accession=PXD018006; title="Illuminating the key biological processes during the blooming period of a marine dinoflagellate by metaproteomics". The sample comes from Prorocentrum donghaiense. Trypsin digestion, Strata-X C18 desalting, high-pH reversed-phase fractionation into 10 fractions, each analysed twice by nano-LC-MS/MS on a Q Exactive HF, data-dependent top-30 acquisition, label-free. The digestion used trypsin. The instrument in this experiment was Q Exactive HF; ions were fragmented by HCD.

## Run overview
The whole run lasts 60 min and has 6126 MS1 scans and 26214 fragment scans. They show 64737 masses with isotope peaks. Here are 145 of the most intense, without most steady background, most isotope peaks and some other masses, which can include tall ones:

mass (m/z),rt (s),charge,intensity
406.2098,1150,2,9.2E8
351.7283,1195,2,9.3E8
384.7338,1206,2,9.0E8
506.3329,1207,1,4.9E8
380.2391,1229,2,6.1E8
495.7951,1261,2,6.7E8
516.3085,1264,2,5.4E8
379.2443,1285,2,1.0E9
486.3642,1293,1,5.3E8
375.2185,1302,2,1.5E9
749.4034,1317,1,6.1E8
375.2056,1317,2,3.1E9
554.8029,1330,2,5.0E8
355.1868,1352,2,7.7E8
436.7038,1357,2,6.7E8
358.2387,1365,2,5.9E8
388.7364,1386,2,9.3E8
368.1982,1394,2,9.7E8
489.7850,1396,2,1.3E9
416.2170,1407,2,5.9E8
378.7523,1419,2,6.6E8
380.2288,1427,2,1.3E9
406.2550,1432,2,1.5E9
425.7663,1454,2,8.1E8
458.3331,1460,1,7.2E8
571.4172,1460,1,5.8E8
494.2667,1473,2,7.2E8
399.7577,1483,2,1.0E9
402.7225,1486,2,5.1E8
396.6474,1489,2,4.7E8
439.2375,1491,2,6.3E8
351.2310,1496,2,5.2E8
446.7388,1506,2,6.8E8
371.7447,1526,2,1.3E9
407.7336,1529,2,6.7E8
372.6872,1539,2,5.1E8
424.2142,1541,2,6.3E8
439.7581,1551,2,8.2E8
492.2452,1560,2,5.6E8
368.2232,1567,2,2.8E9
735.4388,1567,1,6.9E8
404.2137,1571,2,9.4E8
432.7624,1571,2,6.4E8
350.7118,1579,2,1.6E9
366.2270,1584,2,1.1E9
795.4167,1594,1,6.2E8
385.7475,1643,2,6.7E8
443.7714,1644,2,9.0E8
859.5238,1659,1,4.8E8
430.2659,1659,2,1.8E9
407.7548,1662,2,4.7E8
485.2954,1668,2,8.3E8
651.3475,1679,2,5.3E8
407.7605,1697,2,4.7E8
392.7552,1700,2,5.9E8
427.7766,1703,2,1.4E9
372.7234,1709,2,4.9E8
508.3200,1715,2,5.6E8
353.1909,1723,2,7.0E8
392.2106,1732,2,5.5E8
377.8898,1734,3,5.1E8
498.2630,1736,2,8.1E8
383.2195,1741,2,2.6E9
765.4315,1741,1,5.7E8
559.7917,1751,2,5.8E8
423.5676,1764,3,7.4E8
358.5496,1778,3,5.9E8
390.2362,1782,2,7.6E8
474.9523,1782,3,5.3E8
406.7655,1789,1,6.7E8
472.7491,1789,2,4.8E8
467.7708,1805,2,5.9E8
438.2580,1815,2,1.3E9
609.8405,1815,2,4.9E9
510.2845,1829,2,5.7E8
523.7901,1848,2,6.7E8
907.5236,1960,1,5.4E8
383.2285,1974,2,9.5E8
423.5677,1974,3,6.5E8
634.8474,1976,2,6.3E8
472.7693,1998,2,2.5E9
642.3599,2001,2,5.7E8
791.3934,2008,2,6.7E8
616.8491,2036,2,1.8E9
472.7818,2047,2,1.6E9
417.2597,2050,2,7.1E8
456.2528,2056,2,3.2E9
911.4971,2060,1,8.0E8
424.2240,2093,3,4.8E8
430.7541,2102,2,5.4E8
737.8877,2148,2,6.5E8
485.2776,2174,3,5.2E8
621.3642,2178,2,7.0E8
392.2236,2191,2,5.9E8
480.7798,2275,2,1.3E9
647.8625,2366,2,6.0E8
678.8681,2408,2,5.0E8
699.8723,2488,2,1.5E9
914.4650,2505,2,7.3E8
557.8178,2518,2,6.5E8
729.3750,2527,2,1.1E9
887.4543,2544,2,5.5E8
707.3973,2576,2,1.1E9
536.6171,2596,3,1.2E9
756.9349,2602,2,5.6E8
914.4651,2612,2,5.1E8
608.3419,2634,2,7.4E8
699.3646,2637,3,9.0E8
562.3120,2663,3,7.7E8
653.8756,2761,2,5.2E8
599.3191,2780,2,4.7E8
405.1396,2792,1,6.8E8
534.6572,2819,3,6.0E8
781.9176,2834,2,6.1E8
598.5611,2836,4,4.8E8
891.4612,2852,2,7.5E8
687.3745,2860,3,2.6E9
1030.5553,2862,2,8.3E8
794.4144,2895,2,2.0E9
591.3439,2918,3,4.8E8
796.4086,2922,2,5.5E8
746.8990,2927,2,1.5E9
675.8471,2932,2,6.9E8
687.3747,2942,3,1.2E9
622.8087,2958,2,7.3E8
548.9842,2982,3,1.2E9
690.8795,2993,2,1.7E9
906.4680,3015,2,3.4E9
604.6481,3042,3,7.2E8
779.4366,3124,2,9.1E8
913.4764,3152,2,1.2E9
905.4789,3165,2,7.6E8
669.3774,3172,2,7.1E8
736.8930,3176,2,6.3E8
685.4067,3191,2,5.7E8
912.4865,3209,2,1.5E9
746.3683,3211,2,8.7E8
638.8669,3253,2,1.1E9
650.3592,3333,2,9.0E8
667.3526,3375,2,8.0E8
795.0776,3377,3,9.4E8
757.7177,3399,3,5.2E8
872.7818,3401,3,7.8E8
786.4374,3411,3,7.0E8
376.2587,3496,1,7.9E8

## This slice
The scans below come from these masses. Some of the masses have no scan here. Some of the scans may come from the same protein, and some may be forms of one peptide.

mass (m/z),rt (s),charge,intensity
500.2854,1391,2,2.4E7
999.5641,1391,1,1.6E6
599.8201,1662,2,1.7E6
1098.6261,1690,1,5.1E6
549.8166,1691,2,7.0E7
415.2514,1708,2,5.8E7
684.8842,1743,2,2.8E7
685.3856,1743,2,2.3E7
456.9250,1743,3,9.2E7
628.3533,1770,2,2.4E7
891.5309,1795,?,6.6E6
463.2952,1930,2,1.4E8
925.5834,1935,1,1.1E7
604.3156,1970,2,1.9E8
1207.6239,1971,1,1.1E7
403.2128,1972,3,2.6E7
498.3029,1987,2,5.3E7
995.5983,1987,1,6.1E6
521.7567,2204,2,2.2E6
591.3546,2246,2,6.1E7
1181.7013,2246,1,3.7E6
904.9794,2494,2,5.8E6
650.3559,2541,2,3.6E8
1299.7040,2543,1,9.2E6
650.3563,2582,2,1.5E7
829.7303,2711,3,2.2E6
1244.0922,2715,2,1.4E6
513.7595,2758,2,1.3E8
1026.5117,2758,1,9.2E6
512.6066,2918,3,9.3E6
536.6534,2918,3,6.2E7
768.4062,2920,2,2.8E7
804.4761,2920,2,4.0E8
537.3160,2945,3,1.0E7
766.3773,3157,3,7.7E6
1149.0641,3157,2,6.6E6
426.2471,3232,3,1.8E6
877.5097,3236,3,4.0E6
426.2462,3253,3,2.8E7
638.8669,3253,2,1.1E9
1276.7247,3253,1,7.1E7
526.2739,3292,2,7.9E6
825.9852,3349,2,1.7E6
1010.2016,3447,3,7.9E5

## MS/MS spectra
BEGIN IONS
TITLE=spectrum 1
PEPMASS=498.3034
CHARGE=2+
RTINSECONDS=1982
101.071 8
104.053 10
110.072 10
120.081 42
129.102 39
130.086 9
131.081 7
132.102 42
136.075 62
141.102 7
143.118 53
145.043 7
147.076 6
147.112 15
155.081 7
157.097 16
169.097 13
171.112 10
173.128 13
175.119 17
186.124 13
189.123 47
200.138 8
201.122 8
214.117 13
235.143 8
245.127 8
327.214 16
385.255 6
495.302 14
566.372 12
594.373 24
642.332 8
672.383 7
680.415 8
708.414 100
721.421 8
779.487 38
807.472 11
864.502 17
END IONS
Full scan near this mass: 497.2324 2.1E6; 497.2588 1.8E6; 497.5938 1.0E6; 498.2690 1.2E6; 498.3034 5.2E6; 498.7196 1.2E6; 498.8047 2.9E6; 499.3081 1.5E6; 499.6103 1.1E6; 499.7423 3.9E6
Assignments: y1 at 132.102, y2 at 189.123, b2 at 171.112, b3 at 327.214, b5 at 495.302, b6 at 594.373, b7 at 708.414, b9 at 864.502, a2 at 143.118, a6 at 566.372, a7 at 680.415, int(VG-CO) at 129.102, int(PA-CO) at 141.102, int(VG) at 157.097, int(PA) at 169.097, int(VN-CO) at 186.124, int(VN) at 214.117
Peptide candidates: {"GIRPAVNVGL": "firm"}
Protein: ATP synthase subunit alpha (PCOR1329_LOCUS89, A0ABN9PDD5, Prorocentrum cordatum)

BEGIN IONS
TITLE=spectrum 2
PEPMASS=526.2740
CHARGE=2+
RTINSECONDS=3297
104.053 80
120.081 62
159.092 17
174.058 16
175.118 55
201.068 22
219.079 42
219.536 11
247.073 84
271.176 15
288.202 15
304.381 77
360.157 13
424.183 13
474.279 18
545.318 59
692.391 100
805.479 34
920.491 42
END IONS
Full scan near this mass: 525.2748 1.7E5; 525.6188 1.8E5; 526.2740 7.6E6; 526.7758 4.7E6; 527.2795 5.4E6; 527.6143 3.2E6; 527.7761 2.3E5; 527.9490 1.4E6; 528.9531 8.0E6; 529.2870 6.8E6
Assignments: y1 at 175.118, y2 at 288.202, y3 at 474.279, y4 at 545.318, y5 at 692.391, y6 at 805.479, y7 at 920.491, b2 at 247.073, b3 at 360.157, y2-NH3 at 271.176, a2 at 219.079, immonium M at 104.053, immonium F at 120.081, immonium W at 159.092
Peptide candidates: {"MDIFAWIR": "firm"}
Protein: Isopropylmalate dehydrogenase-like domain-containing protein (PCOR1329_LOCUS38274, A0ABN9TE90, Prorocentrum cordatum)

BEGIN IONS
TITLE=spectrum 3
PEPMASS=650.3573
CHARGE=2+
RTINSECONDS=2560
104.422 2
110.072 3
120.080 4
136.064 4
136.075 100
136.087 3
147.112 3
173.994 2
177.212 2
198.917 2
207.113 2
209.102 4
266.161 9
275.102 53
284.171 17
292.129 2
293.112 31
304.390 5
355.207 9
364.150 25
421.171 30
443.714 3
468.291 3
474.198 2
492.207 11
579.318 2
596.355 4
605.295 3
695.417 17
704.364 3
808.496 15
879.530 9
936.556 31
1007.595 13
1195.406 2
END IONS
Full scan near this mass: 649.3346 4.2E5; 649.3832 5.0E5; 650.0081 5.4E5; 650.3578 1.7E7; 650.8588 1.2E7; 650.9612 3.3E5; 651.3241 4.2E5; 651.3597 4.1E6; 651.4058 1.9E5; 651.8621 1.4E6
Assignments: y1 at 147.112, y2 at 284.171, y3 at 355.207, y4 at 468.291, y5 at 596.355, y6 at 695.417, y7 at 808.496, y8 at 879.530, y9 at 936.556, y10 at 1007.595, b2 at 293.112, b3 at 364.150, b4 at 421.171, b5 at 492.207, b6 at 605.295, b7 at 704.364, y2-H2O at 266.161, y5-NH3 at 579.318, b2-H2O at 275.102, b5-H2O at 474.198, int(AH) at 209.102, int(YAG) at 292.129, immonium H at 110.072, immonium Y at 136.075
Peptide candidates: {"[+42.0106]-SYAGALVQLAHK": "firm"}
Protein: Uncharacterized protein (PCOR1329_LOCUS71192, A0ABN9WWG2, Prorocentrum cordatum)

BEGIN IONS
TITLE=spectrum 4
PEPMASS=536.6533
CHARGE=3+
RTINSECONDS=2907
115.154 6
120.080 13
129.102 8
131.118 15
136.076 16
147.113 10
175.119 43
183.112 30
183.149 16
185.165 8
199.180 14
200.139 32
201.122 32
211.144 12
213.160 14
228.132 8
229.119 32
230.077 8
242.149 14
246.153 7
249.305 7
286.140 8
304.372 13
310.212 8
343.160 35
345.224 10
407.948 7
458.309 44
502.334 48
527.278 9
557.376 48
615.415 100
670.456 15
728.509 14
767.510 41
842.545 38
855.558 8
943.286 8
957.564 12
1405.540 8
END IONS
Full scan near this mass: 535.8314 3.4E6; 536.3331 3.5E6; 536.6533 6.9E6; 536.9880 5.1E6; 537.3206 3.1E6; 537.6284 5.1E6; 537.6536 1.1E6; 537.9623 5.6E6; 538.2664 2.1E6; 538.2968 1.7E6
Assignments: y1 at 175.119, y2 at 246.153, y3 at 345.224, y4 at 458.309, y5 at 557.376, y6 at 670.456, y7 at 767.510, b2 at 242.149, b5 at 527.278, int(ADV) at 286.140, int(PLV) at 310.212
Peptide candidates: {"LQADVLNSPLVLVAR": "firm"}
Protein: isocitrate lyase (PCOR1329_LOCUS45473, A0ABN9U5Q3, Prorocentrum cordatum)

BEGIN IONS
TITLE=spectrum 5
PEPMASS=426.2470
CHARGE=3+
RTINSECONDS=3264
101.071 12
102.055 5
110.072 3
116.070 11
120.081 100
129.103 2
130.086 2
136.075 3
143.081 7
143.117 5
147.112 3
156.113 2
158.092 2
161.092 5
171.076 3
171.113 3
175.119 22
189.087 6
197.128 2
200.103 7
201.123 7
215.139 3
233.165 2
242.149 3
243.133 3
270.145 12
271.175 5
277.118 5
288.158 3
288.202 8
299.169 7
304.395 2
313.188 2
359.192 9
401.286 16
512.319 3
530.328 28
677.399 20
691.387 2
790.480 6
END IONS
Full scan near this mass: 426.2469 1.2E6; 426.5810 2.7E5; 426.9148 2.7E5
Assignments: y1 at 175.119, y2 at 288.202, y3 at 401.286, y4 at 530.328, y5 at 677.399, y6 at 790.480, b2 at 189.087, b3 at 288.158, b4 at 359.192, y1-NH3 at 158.092, y2-NH3 at 271.175, y4-H2O at 512.319, b2-H2O at 171.076, b3-H2O at 270.145, a2 at 161.092, int(VA-CO) at 143.117, int(VA) at 171.113, int(AQ) at 200.103, int(TV) at 201.123, int(EI-CO) at 215.139, int(QL) at 242.149, int(EI) at 243.133, int(FE) at 277.118, int(VAQ) at 299.169, int(AQL) at 313.188, immonium Q at 101.071, immonium E at 102.055, immonium F at 120.081
Peptide candidates: {"STVAQLFEILR": "firm"}
Protein: ATP synthase subunit alpha (PCOR1329_LOCUS89, A0ABN9PDD5, Prorocentrum cordatum)

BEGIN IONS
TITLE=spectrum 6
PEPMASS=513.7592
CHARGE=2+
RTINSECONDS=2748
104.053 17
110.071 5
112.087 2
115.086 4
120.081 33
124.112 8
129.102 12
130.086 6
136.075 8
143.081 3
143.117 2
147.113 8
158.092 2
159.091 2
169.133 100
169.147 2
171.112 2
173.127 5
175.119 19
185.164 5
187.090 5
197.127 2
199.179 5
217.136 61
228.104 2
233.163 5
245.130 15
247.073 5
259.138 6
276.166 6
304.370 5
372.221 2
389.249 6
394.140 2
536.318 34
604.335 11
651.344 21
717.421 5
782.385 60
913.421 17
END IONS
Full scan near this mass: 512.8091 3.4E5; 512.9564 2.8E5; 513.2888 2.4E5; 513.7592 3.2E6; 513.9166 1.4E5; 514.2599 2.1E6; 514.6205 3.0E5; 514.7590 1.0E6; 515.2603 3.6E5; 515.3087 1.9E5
Assignments: y1 at 175.119, y2 at 276.166, y3 at 389.249, y4 at 536.318, y5 at 651.344, y6 at 782.385, y7 at 913.421, b2 at 245.130, y1-NH3 at 158.092, y2-NH3 at 259.138, y3-NH3 at 372.221, a2 at 217.136, int(MD) at 247.073, int(MDF) at 394.140, immonium M at 104.053, immonium R-NH3 at 112.087, immonium F at 120.081
Peptide candidates: {"LMMDFLTR": "firm"}
Protein: Large ribosomal subunit protein uL5 C-terminal domain-containing protein (PCOR1329_LOCUS7467, A0ABN9PZN8, Prorocentrum cordatum)

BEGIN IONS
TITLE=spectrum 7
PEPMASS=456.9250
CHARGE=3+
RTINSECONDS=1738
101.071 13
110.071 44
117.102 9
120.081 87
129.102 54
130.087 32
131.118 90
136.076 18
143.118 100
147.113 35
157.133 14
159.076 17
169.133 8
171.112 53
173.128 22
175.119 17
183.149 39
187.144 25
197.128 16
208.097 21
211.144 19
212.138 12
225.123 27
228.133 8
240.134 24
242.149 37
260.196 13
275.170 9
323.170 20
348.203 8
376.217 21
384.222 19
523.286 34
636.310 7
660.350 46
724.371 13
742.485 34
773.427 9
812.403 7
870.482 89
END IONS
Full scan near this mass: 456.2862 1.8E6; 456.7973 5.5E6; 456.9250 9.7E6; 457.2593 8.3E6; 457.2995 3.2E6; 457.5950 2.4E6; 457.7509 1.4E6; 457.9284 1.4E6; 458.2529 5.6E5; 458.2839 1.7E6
Assignments: y1 at 147.113, y3 at 275.170, y4 at 376.217, y5 at 523.286, y6 at 660.350, y7 at 773.427, y8 at 870.482, b2 at 242.149, y1-H2O at 129.102, y1-NH3 at 130.087, b2-NH3 at 225.123, int(PLH) at 348.203, immonium Q at 101.071, immonium H at 110.071, immonium F at 120.081
Peptide candidates: {"LQGTVPLHFTGAK": "firm"}
Protein: isocitrate lyase (PCOR1329_LOCUS45473, A0ABN9U5Q3, Prorocentrum cordatum)

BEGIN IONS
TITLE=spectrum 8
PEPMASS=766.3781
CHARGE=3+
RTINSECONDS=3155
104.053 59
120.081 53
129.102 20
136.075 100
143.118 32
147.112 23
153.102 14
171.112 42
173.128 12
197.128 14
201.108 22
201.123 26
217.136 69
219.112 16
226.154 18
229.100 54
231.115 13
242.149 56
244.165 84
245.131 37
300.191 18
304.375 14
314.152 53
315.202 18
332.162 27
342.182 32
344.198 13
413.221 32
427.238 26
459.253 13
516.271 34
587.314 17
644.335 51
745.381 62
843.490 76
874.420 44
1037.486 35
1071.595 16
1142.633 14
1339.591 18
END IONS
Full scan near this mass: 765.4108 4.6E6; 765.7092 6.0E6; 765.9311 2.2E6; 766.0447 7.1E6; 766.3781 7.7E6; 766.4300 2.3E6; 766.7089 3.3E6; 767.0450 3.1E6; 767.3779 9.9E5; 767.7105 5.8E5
Assignments: y1 at 147.112, y2 at 244.165, y3 at 315.202, y5 at 459.253, y6 at 516.271, y7 at 587.314, y8 at 644.335, y9 at 745.381, y10 at 874.420, y11 at 1037.486, y15 at 1339.591, b2 at 245.131, b3 at 332.162, y1-H2O at 129.102, y2-H2O at 226.154, b3-H2O at 314.152, b4-H2O at 427.238, a2 at 217.136, int(LS-CO) at 173.128, int(VP) at 197.128, int(LS) at 201.123, int(PM) at 229.100, int(LAG) at 242.149, int(SIV) at 300.191, int(PML) at 342.182, int(PMLA) at 413.221, immonium M at 104.053, immonium Y at 136.075
Peptide candidates: {"MLSIVPMLAGGGMYETGAGGSAPK at M+2": "firm"}
Protein: Isopropylmalate dehydrogenase-like domain-containing protein (PCOR1329_LOCUS38274, A0ABN9TE90, Prorocentrum cordatum)

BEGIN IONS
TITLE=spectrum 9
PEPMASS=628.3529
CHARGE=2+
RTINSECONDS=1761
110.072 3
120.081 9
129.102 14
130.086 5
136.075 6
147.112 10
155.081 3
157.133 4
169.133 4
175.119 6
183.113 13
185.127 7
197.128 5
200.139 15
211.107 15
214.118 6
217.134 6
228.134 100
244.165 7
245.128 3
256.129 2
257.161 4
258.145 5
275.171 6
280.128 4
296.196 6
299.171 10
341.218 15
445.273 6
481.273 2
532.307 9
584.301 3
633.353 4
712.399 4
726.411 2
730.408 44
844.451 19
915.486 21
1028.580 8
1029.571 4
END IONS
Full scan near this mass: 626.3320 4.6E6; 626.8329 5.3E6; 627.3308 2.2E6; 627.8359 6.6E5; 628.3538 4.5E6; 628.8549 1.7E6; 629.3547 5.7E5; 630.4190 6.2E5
Assignments: y1 at 147.112, y2 at 275.171, y4 at 445.273, y5 at 532.307, y6 at 633.353, y7 at 730.408, y8 at 844.451, y9 at 915.486, y10 at 1028.580, b2 at 228.134, b3 at 341.218, y1-H2O at 129.102, y1-NH3 at 130.086, y2-H2O at 257.161, y2-NH3 at 258.145, y7-H2O at 712.399, b2-NH3 at 211.107, a2 at 200.139, int(IA-CO) at 157.133, int(IA) at 185.127, int(NIA) at 299.171, int(PTSGLQ) at 584.301
Peptide candidates: {"LNIANPTSGLQK": "fair"}

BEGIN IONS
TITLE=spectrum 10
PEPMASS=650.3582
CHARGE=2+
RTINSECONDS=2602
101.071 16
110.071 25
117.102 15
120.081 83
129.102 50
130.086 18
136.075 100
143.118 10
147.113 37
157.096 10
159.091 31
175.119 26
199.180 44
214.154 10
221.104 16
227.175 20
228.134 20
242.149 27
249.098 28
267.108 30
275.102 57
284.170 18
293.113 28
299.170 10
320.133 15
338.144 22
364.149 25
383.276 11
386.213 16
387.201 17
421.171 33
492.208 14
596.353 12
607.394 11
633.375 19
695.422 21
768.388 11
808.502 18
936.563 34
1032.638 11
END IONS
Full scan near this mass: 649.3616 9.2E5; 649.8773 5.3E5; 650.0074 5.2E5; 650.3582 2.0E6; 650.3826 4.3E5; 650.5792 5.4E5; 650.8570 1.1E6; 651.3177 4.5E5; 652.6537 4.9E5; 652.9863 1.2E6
Same precursor as scan 3. Shared peaks include that scan's b4, b5, y1, y2, y5, y6, y7 and y9.
Assignments: y1 at 147.113, y2 at 284.170, y5 at 596.353, y6 at 695.422, y7 at 808.502, y9 at 936.563, b2 at 293.113, b3 at 364.149, b4 at 421.171, b5 at 492.208, y1-H2O at 129.102, y1-NH3 at 130.086, b2-H2O at 275.102, int(QL-CO) at 214.154, int(VQ) at 228.134, int(QL) at 242.149, immonium Q at 101.071, immonium H at 110.071, immonium Y at 136.075
Peptide candidates: {"[+42.0106]-SYAGALVQLAHK": "firm"}
Protein: Uncharacterized protein (PCOR1329_LOCUS71192, A0ABN9WWG2, Prorocentrum cordatum)

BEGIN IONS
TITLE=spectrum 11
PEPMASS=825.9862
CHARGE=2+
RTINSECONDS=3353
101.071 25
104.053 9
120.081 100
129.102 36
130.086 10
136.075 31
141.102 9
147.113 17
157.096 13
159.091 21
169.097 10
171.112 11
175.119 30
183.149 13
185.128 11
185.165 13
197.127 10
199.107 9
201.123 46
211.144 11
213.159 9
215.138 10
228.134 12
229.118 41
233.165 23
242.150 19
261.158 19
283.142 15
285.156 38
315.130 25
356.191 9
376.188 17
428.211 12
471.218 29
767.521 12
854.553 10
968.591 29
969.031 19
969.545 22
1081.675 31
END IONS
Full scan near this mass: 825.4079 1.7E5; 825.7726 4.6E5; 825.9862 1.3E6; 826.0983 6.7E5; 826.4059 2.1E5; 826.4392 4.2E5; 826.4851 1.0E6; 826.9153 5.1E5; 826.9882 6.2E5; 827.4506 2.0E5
Assignments: y1 at 175.119, y7 at 767.521, y8 at 854.553, y9 at 968.591, y10 at 1081.675, b1 at 157.096, b2 at 285.156, b3 at 356.191, b4 at 471.218, a1 at 129.102, int(QAD) at 315.130, immonium Q at 101.071
Peptide candidates: {"[+43.0058]-LQADVLNSPLVLVAR": "good"}
Protein: isocitrate lyase (PCOR1329_LOCUS45473, A0ABN9U5Q3, Prorocentrum cordatum)

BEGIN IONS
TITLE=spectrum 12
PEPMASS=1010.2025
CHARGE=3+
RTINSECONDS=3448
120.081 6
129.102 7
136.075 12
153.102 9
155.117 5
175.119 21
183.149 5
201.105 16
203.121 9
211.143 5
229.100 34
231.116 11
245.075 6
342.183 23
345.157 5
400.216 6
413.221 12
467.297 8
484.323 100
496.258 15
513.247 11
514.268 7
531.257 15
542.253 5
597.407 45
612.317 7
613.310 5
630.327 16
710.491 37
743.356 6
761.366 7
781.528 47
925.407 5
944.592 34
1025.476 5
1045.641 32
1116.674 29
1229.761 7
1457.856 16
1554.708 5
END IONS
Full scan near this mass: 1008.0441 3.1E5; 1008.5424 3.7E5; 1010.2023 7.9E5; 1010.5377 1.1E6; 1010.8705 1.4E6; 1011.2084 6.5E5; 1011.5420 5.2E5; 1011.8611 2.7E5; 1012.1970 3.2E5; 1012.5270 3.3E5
Assignments: y1 at 175.119, b2 at 231.116, b6 at 531.257, b7 at 630.327, b8 at 761.366, b10 at 1025.476, b15 at 1554.708, b6-H2O at 513.247, b7-H2O at 612.317, b8-H2O at 743.356, a2 at 203.121, immonium Y at 136.075
Peptide candidates: {"VMAGTAVMYTLTDEAPMLATYALLPIIR at M+3": "good"}
Protein: Isopropylmalate dehydrogenase-like domain-containing protein (PCOR1329_LOCUS38274, A0ABN9TE90, Prorocentrum cordatum)

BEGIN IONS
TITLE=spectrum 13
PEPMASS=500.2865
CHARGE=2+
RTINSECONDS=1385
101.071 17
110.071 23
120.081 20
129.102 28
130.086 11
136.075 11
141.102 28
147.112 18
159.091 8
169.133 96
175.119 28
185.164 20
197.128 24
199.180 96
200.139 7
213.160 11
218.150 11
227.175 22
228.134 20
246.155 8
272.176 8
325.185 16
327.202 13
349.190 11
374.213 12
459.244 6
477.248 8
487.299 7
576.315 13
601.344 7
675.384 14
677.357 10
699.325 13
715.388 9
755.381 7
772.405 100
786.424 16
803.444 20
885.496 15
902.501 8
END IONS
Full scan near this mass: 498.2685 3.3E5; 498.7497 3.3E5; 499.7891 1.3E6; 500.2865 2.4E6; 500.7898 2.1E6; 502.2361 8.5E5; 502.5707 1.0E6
Assignments: y1 at 147.112, y2 at 218.150, y3 at 349.190, y4 at 477.248, y5 at 576.315, y6 at 675.384, y7 at 803.444, b2 at 197.128, b3 at 325.185, y1-H2O at 129.102, y1-NH3 at 130.086, y2-H2O at 200.139, a2 at 169.133, int(VQV) at 327.202, immonium Q at 101.071
Peptide candidates: {"PVQVVQMAK": "firm"}
Protein: isocitrate lyase (PCOR1329_LOCUS45473, A0ABN9U5Q3, Prorocentrum cordatum)

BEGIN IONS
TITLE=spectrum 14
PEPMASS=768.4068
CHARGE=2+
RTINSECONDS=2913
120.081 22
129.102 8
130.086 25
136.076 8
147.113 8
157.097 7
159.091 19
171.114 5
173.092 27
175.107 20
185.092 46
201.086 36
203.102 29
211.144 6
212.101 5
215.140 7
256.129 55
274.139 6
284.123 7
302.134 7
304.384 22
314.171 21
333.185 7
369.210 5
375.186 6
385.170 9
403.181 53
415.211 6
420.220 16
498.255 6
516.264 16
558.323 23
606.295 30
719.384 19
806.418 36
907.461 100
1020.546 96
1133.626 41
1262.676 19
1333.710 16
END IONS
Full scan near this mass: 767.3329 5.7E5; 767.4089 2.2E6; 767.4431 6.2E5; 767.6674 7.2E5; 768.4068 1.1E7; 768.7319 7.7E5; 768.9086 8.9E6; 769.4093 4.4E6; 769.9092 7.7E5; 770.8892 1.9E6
Assignments: y3 at 333.185, y4 at 420.220, y5 at 606.295, y6 at 719.384, y7 at 806.418, y8 at 907.461, y9 at 1020.546, y10 at 1133.626, y11 at 1262.676, y12 at 1333.710, b2 at 203.102, b3 at 274.139, b4 at 403.181, b5 at 516.264, b2-H2O at 185.092, b3-H2O at 256.129, b4-H2O at 385.170, b5-H2O at 498.255, a2 at 175.107, a4 at 375.186, int(TA) at 173.092, int(AE) at 201.086, int(IT) at 215.140, int(TAE-H2O) at 284.123, int(TAE) at 302.134, int(AEI) at 314.171, immonium W at 159.091
Peptide candidates: {"TTAEIITSLWSGTR": "firm"}
Protein: ATP synthase subunit alpha (PCOR1329_LOCUS89, A0ABN9PDD5, Prorocentrum cordatum)

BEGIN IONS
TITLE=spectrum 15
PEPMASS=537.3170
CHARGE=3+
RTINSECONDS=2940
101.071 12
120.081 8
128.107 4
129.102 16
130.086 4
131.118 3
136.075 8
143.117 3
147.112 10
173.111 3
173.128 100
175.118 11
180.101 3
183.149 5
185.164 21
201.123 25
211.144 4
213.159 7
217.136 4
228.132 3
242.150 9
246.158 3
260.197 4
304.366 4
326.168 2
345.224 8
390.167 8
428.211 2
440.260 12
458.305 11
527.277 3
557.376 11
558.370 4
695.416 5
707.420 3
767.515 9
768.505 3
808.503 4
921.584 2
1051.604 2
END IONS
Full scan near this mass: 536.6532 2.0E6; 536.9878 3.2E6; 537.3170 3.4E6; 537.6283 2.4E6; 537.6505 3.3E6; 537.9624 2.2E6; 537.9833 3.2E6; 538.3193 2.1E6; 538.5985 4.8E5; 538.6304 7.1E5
Assignments: y1 at 175.118, y2 at 246.158, y3 at 345.224, y4 at 458.305, y5 at 557.376, y7 at 767.515, b2 at 242.150, b4 at 428.211, b5 at 527.277, immonium Q at 101.071
Peptide candidates: {"LQADVLN[+0.9840]SPLVLVAR at M+1": "good"}
Protein: isocitrate lyase (PCOR1329_LOCUS45473, A0ABN9U5Q3, Prorocentrum cordatum)

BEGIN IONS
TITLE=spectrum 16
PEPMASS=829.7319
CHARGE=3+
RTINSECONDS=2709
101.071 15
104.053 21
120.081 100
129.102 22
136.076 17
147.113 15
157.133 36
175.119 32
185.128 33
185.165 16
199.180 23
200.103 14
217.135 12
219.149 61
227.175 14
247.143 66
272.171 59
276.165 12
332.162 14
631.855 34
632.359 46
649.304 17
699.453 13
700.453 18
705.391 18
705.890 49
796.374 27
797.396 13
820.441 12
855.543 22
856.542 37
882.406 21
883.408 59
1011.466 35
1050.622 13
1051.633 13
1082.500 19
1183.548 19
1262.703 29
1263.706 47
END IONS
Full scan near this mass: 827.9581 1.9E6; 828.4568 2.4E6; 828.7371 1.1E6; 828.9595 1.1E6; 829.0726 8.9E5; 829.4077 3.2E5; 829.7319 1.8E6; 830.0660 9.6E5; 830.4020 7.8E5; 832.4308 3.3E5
Assignments: y1 at 175.119, y2 at 276.165, y5 at 649.304, y6 at 796.374, y7 at 883.408, y8 at 1011.466, y9 at 1082.500, y10 at 1183.548, b2 at 185.128, a2 at 157.133, immonium Q at 101.071, immonium M at 104.053, immonium F at 120.081
Peptide candidates: {"AIAQGNELFAGTMTAQSFNQMTR": "good"}
Protein: Ubiquitin-like domain-containing protein (PCOR1329_LOCUS1425, A0ABN9PCL8, Prorocentrum cordatum)

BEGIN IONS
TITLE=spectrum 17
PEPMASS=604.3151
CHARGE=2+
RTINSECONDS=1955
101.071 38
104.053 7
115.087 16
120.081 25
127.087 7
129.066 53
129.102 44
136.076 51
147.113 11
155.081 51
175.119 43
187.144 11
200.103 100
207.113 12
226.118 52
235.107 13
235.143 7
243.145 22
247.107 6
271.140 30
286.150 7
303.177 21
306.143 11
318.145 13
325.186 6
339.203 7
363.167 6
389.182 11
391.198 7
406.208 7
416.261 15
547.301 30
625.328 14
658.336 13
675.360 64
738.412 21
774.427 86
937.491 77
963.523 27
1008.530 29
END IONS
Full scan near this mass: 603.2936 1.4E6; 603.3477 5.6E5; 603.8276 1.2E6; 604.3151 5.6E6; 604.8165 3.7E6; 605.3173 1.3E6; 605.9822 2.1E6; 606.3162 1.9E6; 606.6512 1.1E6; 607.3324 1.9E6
Assignments: y1 at 175.119, y2 at 303.177, y3 at 416.261, y4 at 547.301, y5 at 675.360, y6 at 774.427, y7 at 937.491, y8 at 1008.530, b2 at 129.066, b3 at 200.103, b4 at 271.140, y2-NH3 at 286.150, y5-NH3 at 658.336, a2 at 101.071, a4 at 243.145, int(AY-CO) at 207.113, int(AY) at 235.107, int(AAY) at 306.143, int(YVQ) at 391.198, immonium M at 104.053, immonium Y at 136.076
Peptide candidates: {"GAAAYVQMIQR": "firm"}
Protein: isocitrate lyase (PCOR1329_LOCUS45473, A0ABN9U5Q3, Prorocentrum cordatum)

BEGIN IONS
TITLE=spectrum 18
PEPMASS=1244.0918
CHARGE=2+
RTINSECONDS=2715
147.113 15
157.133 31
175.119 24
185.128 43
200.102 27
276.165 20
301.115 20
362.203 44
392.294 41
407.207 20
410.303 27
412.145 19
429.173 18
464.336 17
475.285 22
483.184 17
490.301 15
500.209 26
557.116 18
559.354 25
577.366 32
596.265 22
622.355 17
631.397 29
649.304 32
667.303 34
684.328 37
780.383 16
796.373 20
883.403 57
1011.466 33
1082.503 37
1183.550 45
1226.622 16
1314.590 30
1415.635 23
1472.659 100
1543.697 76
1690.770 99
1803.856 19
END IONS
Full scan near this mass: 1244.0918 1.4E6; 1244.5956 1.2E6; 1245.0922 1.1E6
Same neutral mass as scan 16, in a different charge state and at about the same time. Recurring here: that scan's y1, y2, y5, y6, y7, y8, y9 and y10.
Assignments: y1 at 175.119, y2 at 276.165, y3 at 407.207, y5 at 649.304, y6 at 796.373, y7 at 883.403, y8 at 1011.466, y9 at 1082.503, y10 at 1183.550, y11 at 1314.590, y12 at 1415.635, y13 at 1472.659, y14 at 1543.697, y15 at 1690.770, y16 at 1803.856, b2 at 185.128, b7 at 684.328, b7-NH3 at 667.303, b8-NH3 at 780.383, a2 at 157.133, int(AQ) at 200.102, int(GNE) at 301.115, int(QGNE) at 429.173
Peptide candidates: {"AIAQGNELFAGTMTAQSFNQMTR": "firm"}
Protein: Ubiquitin-like domain-containing protein (PCOR1329_LOCUS1425, A0ABN9PCL8, Prorocentrum cordatum)

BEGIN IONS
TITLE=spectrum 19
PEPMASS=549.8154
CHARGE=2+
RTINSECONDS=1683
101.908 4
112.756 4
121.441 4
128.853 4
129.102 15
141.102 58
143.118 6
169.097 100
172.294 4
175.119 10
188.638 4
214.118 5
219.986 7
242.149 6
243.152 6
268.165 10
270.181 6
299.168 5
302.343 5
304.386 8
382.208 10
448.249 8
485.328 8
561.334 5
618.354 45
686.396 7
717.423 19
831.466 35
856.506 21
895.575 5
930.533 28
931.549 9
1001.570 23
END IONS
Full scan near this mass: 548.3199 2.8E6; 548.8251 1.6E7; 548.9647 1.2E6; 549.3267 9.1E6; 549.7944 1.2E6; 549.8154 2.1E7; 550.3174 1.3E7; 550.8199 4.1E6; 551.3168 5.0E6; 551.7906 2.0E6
Assignments: y1 at 175.119, y4 at 448.249, y5 at 561.334, y6 at 618.354, y7 at 717.423, y8 at 831.466, y9 at 930.533, y10 at 1001.570, b2 at 169.097, b3 at 268.165, b4 at 382.208, a2 at 141.102, int(VN) at 214.118, int(VGL) at 270.181
Peptide candidates: {"PAVNVGLSVSR": "firm"}
Protein: ATP synthase subunit alpha (PCOR1329_LOCUS89, A0ABN9PDD5, Prorocentrum cordatum)

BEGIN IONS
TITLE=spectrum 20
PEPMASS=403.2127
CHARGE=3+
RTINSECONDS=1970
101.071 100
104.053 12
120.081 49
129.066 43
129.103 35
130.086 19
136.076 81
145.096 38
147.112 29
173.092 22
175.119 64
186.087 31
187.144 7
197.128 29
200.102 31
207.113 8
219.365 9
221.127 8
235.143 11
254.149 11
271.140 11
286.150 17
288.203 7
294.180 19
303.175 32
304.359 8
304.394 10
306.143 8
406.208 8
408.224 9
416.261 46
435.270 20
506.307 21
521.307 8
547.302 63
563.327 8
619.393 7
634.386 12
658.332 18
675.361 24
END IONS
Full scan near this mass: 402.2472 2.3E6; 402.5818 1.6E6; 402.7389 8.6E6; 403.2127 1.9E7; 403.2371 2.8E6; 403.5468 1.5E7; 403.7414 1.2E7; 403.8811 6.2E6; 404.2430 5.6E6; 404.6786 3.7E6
Same neutral mass as scan 17, in a different charge state and at about the same time. The peaks in common include scan 17's b2, b3, b4, y1, y2, y3, y4 and y5.
Assignments: y1 at 175.119, y2 at 303.175, y3 at 416.261, y4 at 547.302, y5 at 675.361, b2 at 129.066, b3 at 200.102, b4 at 271.140, y2-NH3 at 286.150, y5-NH3 at 658.332, a2 at 101.071, int(AAY) at 306.143, immonium M at 104.053, immonium Y at 136.076
Peptide candidates: {"GAAAYVQMIQR": "firm"}
Protein: isocitrate lyase (PCOR1329_LOCUS45473, A0ABN9U5Q3, Prorocentrum cordatum)

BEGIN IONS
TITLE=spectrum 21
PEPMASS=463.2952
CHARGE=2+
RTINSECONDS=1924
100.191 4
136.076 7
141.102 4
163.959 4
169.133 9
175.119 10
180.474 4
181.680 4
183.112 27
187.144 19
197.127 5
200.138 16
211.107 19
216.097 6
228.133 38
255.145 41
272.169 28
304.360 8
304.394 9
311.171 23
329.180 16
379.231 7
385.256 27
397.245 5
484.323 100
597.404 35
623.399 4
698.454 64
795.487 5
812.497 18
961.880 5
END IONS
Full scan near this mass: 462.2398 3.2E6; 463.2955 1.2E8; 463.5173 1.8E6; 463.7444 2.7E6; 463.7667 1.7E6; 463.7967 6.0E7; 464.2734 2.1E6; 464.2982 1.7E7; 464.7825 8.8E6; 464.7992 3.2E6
Assignments: y1 at 175.119, y2 at 272.169, y3 at 385.256, y4 at 484.323, y5 at 597.404, y6 at 698.454, y7 at 812.497, b2 at 228.133, b3 at 329.180, y2-NH3 at 255.145, b2-NH3 at 211.107, b3-H2O at 311.171, a2 at 200.138, int(NT) at 216.097
Peptide candidates: {"LNTLVLPR": "firm"}
Protein: Large ribosomal subunit protein uL5 C-terminal domain-containing protein (PCOR1329_LOCUS7467, A0ABN9PZN8, Prorocentrum cordatum)

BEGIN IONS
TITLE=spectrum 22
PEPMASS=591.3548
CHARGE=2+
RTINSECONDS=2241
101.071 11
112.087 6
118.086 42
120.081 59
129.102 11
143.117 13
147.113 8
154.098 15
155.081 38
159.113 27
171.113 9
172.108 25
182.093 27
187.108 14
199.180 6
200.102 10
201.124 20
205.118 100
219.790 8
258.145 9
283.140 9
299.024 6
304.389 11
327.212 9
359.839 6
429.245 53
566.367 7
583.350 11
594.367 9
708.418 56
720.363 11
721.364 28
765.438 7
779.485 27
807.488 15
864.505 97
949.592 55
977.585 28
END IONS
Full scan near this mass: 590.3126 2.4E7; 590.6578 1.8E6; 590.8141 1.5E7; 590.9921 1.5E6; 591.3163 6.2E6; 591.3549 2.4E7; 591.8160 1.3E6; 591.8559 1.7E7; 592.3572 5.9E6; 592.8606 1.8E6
Compared with scan 1, the neutral mass is about 186.10 Da heavier. Recurring here: scan 1's b2, b3, b6, b7 and b9.
Assignments: y1 at 118.086, y2 at 205.118, b2 at 171.113, b3 at 327.212, b6 at 594.367, b7 at 708.418, b8 at 807.488, b9 at 864.505, b10 at 977.585, y2-H2O at 187.108, a2 at 143.117, a8 at 779.485, a10 at 949.592, int(LS) at 201.124, int(GLS) at 258.145, immonium R-NH3 at 112.087
Peptide candidates: {"GIRPAVNVGLSV": "firm"}
Protein: ATP synthase subunit alpha (PCOR1329_LOCUS89, A0ABN9PDD5, Prorocentrum cordatum)

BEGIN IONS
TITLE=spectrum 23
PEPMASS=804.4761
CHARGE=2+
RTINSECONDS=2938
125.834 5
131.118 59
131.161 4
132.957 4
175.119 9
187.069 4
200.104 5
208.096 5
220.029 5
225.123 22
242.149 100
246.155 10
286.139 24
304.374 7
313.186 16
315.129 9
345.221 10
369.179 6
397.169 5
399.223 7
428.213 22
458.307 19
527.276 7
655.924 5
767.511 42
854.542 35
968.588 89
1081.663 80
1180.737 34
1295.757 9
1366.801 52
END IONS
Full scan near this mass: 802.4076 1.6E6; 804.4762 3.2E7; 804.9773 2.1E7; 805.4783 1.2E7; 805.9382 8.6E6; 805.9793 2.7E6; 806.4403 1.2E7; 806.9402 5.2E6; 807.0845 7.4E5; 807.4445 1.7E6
Same neutral mass as scan 4, in a different charge state. The peaks in common include scan 4's b2, b5, y1, y2, y3, y4 and y7.
Assignments: y1 at 175.119, y2 at 246.155, y3 at 345.221, y4 at 458.307, y7 at 767.511, y8 at 854.542, y9 at 968.588, y10 at 1081.663, y11 at 1180.737, y12 at 1295.757, y13 at 1366.801, b2 at 242.149, b3 at 313.186, b4 at 428.213, b5 at 527.276, b2-NH3 at 225.123, int(AD) at 187.069, int(QA) at 200.104, int(ADV) at 286.139, int(QAD) at 315.129, int(ADVL) at 399.223
Peptide candidates: {"LQADVLNSPLVLVAR": "firm"}
Protein: isocitrate lyase (PCOR1329_LOCUS45473, A0ABN9U5Q3, Prorocentrum cordatum)

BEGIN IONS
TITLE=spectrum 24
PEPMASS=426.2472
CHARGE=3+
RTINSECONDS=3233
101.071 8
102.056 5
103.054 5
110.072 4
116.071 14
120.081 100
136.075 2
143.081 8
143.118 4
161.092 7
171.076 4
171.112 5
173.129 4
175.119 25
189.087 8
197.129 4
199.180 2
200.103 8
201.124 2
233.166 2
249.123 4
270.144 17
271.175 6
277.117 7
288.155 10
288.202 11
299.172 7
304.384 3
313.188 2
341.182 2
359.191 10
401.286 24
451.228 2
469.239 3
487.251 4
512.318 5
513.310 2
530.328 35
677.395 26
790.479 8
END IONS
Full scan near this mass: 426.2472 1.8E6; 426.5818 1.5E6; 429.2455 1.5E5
Same precursor as scan 5. Recurring here: scan 5's b3, b4, y1, y2, y3, y4, y5 and y6.
Assignments: y1 at 175.119, y2 at 288.202, y3 at 401.286, y4 at 530.328, y5 at 677.395, y6 at 790.479, b2 at 189.087, b3 at 288.155, b4 at 359.191, b5 at 487.251, y2-NH3 at 271.175, y4-H2O at 512.318, b2-H2O at 171.076, b3-H2O at 270.144, b4-H2O at 341.182, b5-H2O at 469.239, a2 at 161.092, int(VA-CO) at 143.118, int(VA) at 171.112, int(TV-CO) at 173.129, int(AQ) at 200.103, int(TV) at 201.124, int(FE-CO) at 249.123, int(FE) at 277.117, int(VAQ) at 299.172, int(AQL) at 313.188, immonium Q at 101.071, immonium E at 102.056, immonium F at 120.081
Peptide candidates: {"STVAQLFEILR": "firm"}
Protein: ATP synthase subunit alpha (PCOR1329_LOCUS89, A0ABN9PDD5, Prorocentrum cordatum)

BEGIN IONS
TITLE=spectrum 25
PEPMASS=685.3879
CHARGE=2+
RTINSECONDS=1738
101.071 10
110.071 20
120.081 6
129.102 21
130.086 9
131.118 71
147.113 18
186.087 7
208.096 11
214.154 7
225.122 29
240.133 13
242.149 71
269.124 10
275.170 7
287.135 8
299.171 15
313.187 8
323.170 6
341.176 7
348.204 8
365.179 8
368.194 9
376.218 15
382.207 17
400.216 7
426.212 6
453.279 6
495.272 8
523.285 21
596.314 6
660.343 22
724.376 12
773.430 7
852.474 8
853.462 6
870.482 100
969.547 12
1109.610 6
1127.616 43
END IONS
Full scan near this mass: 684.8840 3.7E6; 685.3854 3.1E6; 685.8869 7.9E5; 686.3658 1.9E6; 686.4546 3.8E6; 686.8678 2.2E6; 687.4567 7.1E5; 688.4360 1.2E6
Assignments: y1 at 147.113, y3 at 275.170, y4 at 376.218, y5 at 523.285, y6 at 660.343, y7 at 773.430, y8 at 870.482, y9 at 969.547, y11 at 1127.616, b2 at 242.149, b3 at 299.171, b4 at 400.216, y1-H2O at 129.102, y1-NH3 at 130.086, y8-H2O at 852.474, y8-NH3 at 853.462, y11-H2O at 1109.610, b2-NH3 at 225.122, b4-H2O at 382.207, a2 at 214.154, int(QG) at 186.087, int(QGT-H2O) at 269.124, int(QGT) at 287.135, int(PLH) at 348.204, int(PLHF) at 495.272, int(PLHFT) at 596.314, immonium Q at 101.071, immonium H at 110.071, immonium F at 120.081
Peptide candidates: {"LQGTVPLHFTGAK at M+1": "firm"}
Protein: isocitrate lyase (PCOR1329_LOCUS45473, A0ABN9U5Q3, Prorocentrum cordatum)

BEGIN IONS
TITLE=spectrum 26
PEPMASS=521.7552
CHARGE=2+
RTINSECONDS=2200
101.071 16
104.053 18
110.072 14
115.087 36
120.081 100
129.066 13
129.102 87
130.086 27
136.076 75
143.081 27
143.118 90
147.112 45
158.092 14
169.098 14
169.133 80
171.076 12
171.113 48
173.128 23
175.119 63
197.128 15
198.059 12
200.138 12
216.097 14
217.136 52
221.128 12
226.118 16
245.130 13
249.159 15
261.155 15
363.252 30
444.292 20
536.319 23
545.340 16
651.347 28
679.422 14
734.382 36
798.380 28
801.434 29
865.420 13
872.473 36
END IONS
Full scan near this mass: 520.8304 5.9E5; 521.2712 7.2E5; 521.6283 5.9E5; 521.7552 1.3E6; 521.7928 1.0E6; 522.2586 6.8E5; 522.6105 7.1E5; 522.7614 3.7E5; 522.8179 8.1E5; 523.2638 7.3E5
Relative to scan 6, the neutral mass is about 15.99 Da heavier. The peaks in common include that scan's b2, y1, y4 and y5. Moved by the same mass: scan 6's y6 to 798.380.
Assignments: y1 at 175.119, y4 at 536.319, y5 at 651.347, y6 at 798.380, b2 at 245.130, y1-NH3 at 158.092, y6-CH4SO at 734.382, y7-CH4SO at 865.420, a2 at 217.136, immonium M at 104.053, immonium F at 120.081
Peptide candidates: {"LMM[+15.9949]DFLTR": "firm"}
Protein: Large ribosomal subunit protein uL5 C-terminal domain-containing protein (PCOR1329_LOCUS7467, A0ABN9PZN8, Prorocentrum cordatum)

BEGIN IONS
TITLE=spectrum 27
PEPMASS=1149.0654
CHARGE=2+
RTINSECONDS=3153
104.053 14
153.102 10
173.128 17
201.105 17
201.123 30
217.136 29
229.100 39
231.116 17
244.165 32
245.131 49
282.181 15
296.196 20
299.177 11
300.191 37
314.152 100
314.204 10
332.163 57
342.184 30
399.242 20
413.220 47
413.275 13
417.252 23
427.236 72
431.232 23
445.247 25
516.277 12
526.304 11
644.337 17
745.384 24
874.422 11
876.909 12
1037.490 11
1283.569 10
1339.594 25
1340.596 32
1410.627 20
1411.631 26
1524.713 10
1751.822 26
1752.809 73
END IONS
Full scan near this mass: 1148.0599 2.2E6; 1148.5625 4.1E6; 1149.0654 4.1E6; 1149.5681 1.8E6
Assignments: y2 at 244.165, y6 at 516.277, y8 at 644.337, y9 at 745.384, y10 at 874.422, y11 at 1037.490, y15 at 1339.594, y16 at 1410.627, y19 at 1751.822, b2 at 245.131, b3 at 332.163, b4 at 445.247, b3-H2O at 314.152, b4-H2O at 427.236, b5-H2O at 526.304, a2 at 217.136, a4 at 417.252, int(LS-CO) at 173.128, int(PM-CO) at 201.105, int(LS) at 201.123, int(PM) at 229.100, int(SIV-H2O) at 282.181, int(SIV) at 300.191, int(PML) at 342.184, int(PMLA) at 413.220, int(LSIV) at 413.275, immonium M at 104.053, y15 iso1 at 1340.596, y16 iso1 at 1411.631
Peptide candidates: {"MLSIVPMLAGGGMYETGAGGSAPK at M+2": "firm"}
Protein: Isopropylmalate dehydrogenase-like domain-containing protein (PCOR1329_LOCUS38274, A0ABN9TE90, Prorocentrum cordatum)

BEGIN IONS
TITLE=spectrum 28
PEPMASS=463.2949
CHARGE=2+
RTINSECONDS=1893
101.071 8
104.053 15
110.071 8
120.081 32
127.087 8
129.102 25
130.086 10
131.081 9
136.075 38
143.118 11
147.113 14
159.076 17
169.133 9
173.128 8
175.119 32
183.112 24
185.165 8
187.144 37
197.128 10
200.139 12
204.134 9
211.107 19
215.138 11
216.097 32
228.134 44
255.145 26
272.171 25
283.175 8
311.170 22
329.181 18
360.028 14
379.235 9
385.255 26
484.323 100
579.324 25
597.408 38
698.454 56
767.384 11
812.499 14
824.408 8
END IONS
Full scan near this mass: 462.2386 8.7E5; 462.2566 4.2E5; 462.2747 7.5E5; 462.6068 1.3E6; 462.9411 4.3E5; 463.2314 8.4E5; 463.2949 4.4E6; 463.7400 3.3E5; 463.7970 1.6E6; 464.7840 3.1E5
The same precursor as scan 21. The peaks in common include that scan's b3, y1, y2, y3, y4, y5, y6 and y7.
Assignments: y1 at 175.119, y2 at 272.171, y3 at 385.255, y4 at 484.323, y5 at 597.408, y6 at 698.454, y7 at 812.499, b2 at 228.134, b3 at 329.181, y2-NH3 at 255.145, b2-NH3 at 211.107, b3-H2O at 311.170, a2 at 200.139, int(TL-CO) at 187.144, int(TL-H2O) at 197.128, int(TL) at 215.138, int(NT) at 216.097
Peptide candidates: {"LNTLVLPR": "firm"}
Protein: Large ribosomal subunit protein uL5 C-terminal domain-containing protein (PCOR1329_LOCUS7467, A0ABN9PZN8, Prorocentrum cordatum)

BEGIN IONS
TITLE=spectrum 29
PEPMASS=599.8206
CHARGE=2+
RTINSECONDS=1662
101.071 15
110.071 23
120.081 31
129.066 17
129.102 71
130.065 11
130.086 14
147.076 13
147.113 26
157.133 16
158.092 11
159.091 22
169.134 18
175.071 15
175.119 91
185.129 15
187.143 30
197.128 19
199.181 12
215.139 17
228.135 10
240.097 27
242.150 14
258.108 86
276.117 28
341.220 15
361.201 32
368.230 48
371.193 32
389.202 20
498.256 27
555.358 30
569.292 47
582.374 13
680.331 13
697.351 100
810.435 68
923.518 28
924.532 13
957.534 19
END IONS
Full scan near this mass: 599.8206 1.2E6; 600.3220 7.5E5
Assignments: y1 at 175.119, y2 at 361.201, y3 at 498.256, y4 at 569.292, y5 at 697.351, y6 at 810.435, y7 at 923.518, b2 at 175.071, b3 at 276.117, b4 at 389.202, y1-NH3 at 158.092, y5-NH3 at 680.331, b3-H2O at 258.108, b4-H2O at 371.193, a2 at 147.076, int(TL-CO) at 187.143, int(TL-H2O) at 197.128, int(TL) at 215.139, int(IQ) at 242.150, immonium Q at 101.071, immonium H at 110.071, immonium W at 159.091
Peptide candidates: {"SSTLIQAHWR": "firm"}
Protein: Myosin motor domain-containing protein (PCOR1329_LOCUS52914, A0ABN9UYK0, Prorocentrum cordatum)

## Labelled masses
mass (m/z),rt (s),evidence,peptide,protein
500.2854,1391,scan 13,PVQVVQMAK,isocitrate lyase (A0ABN9U5Q3)
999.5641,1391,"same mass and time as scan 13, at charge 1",PVQVVQMAK,isocitrate lyase (A0ABN9U5Q3)
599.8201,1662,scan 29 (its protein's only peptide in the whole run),SSTLIQAHWR,Myosin motor domain-containing protein (A0ABN9UYK0) (rests on one peptide)
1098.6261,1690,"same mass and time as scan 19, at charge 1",PAVNVGLSVSR,ATP synthase subunit alpha (A0ABN9PDD5)
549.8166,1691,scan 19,PAVNVGLSVSR,ATP synthase subunit alpha (A0ABN9PDD5)
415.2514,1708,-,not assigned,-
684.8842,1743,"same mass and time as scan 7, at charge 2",LQGTVPLHFTGAK,isocitrate lyase (A0ABN9U5Q3)
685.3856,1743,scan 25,LQGTVPLHFTGAK at M+1,isocitrate lyase (A0ABN9U5Q3)
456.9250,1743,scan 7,LQGTVPLHFTGAK,isocitrate lyase (A0ABN9U5Q3)
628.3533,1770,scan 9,LNIANPTSGLQK (uncertain),-
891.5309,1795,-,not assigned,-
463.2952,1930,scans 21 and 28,LNTLVLPR,Large ribosomal subunit protein uL5 C-terminal domain-containing protein (A0ABN9PZN8)
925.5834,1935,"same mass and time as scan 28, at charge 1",LNTLVLPR,Large ribosomal subunit protein uL5 C-terminal domain-containing protein (A0ABN9PZN8)
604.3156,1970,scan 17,GAAAYVQMIQR,isocitrate lyase (A0ABN9U5Q3)
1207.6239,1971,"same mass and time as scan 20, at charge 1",GAAAYVQMIQR,isocitrate lyase (A0ABN9U5Q3)
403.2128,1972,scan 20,GAAAYVQMIQR,isocitrate lyase (A0ABN9U5Q3)
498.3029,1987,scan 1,GIRPAVNVGL,ATP synthase subunit alpha (A0ABN9PDD5)
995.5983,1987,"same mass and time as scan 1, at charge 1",GIRPAVNVGL,ATP synthase subunit alpha (A0ABN9PDD5)
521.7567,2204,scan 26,LMM[+15.9949]DFLTR,Large ribosomal subunit protein uL5 C-terminal domain-containing protein (A0ABN9PZN8)
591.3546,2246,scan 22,GIRPAVNVGLSV,ATP synthase subunit alpha (A0ABN9PDD5)
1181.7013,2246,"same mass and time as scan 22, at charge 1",GIRPAVNVGLSV,ATP synthase subunit alpha (A0ABN9PDD5)
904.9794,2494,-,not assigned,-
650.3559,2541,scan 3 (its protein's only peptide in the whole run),[+42.0106]-SYAGALVQLAHK,Uncharacterized protein (A0ABN9WWG2) (rests on one peptide)
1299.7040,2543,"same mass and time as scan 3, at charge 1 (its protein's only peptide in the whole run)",[+42.0106]-SYAGALVQLAHK,Uncharacterized protein (A0ABN9WWG2) (rests on one peptide)
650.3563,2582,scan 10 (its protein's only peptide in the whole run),[+42.0106]-SYAGALVQLAHK,Uncharacterized protein (A0ABN9WWG2) (rests on one peptide)
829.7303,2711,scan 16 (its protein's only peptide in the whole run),AIAQGNELFAGTMTAQSFNQMTR,Ubiquitin-like domain-containing protein (A0ABN9PCL8) (rests on one peptide)
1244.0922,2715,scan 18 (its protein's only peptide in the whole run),AIAQGNELFAGTMTAQSFNQMTR,Ubiquitin-like domain-containing protein (A0ABN9PCL8) (rests on one peptide)
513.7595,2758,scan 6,LMMDFLTR,Large ribosomal subunit protein uL5 C-terminal domain-containing protein (A0ABN9PZN8)
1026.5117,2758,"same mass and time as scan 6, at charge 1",LMMDFLTR,Large ribosomal subunit protein uL5 C-terminal domain-containing protein (A0ABN9PZN8)
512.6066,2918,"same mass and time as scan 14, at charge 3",TTAEIITSLWSGTR,ATP synthase subunit alpha (A0ABN9PDD5)
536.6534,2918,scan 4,LQADVLNSPLVLVAR,isocitrate lyase (A0ABN9U5Q3)
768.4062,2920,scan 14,TTAEIITSLWSGTR,ATP synthase subunit alpha (A0ABN9PDD5)
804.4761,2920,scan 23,LQADVLNSPLVLVAR,isocitrate lyase (A0ABN9U5Q3)
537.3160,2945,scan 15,LQADVLN[+0.9840]SPLVLVAR at M+1,isocitrate lyase (A0ABN9U5Q3)
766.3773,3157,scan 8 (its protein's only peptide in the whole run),MLSIVPMLAGGGMYETGAGGSAPK at M+2,Isopropylmalate dehydrogenase-like domain-containing protein (A0ABN9TE90) (rests on one peptide)
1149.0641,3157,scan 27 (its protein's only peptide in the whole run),MLSIVPMLAGGGMYETGAGGSAPK at M+2,Isopropylmalate dehydrogenase-like domain-containing protein (A0ABN9TE90) (rests on one peptide)
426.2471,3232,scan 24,STVAQLFEILR,ATP synthase subunit alpha (A0ABN9PDD5)
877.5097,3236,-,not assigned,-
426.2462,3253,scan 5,STVAQLFEILR,ATP synthase subunit alpha (A0ABN9PDD5)
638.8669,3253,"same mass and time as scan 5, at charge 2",STVAQLFEILR,ATP synthase subunit alpha (A0ABN9PDD5)
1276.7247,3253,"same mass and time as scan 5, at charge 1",STVAQLFEILR,ATP synthase subunit alpha (A0ABN9PDD5)
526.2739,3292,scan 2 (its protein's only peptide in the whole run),MDIFAWIR,Isopropylmalate dehydrogenase-like domain-containing protein (A0ABN9TE90) (rests on one peptide)
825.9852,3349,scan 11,[+43.0058]-LQADVLNSPLVLVAR,isocitrate lyase (A0ABN9U5Q3)
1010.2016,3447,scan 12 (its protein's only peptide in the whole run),VMAGTAVMYTLTDEAPMLATYALLPIIR at M+3,Isopropylmalate dehydrogenase-like domain-containing protein (A0ABN9TE90) (rests on one peptide)

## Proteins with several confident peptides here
- Scans 1, 5, 14, 19, 22 and 24: 5 peptides of ATP synthase subunit alpha (PCOR1329_LOCUS89, A0ABN9PDD5, Prorocentrum cordatum). These scans cover residues 262-272, 412-425 and 489-502 of its 569 residues.
- Scans 2, 8, 12 and 27: 3 peptides of Isopropylmalate dehydrogenase-like domain-containing protein (PCOR1329_LOCUS38274, A0ABN9TE90, Prorocentrum cordatum). These scans cover residues 266-273, 342-369 and 908-931 of its 1047 residues.
- Scans 4, 7, 11, 13, 15, 17, 20, 23 and 25: 4 peptides of isocitrate lyase (PCOR1329_LOCUS45473, A0ABN9U5Q3, Prorocentrum cordatum). These scans cover residues 67-79, 106-114, 254-268 and 488-498 of its 860 residues.
- Scans 6, 21, 26 and 28: 2 peptides of Large ribosomal subunit protein uL5 C-terminal domain-containing protein (PCOR1329_LOCUS7467, A0ABN9PZN8, Prorocentrum cordatum). These scans cover residues 143-158 of its 237 residues.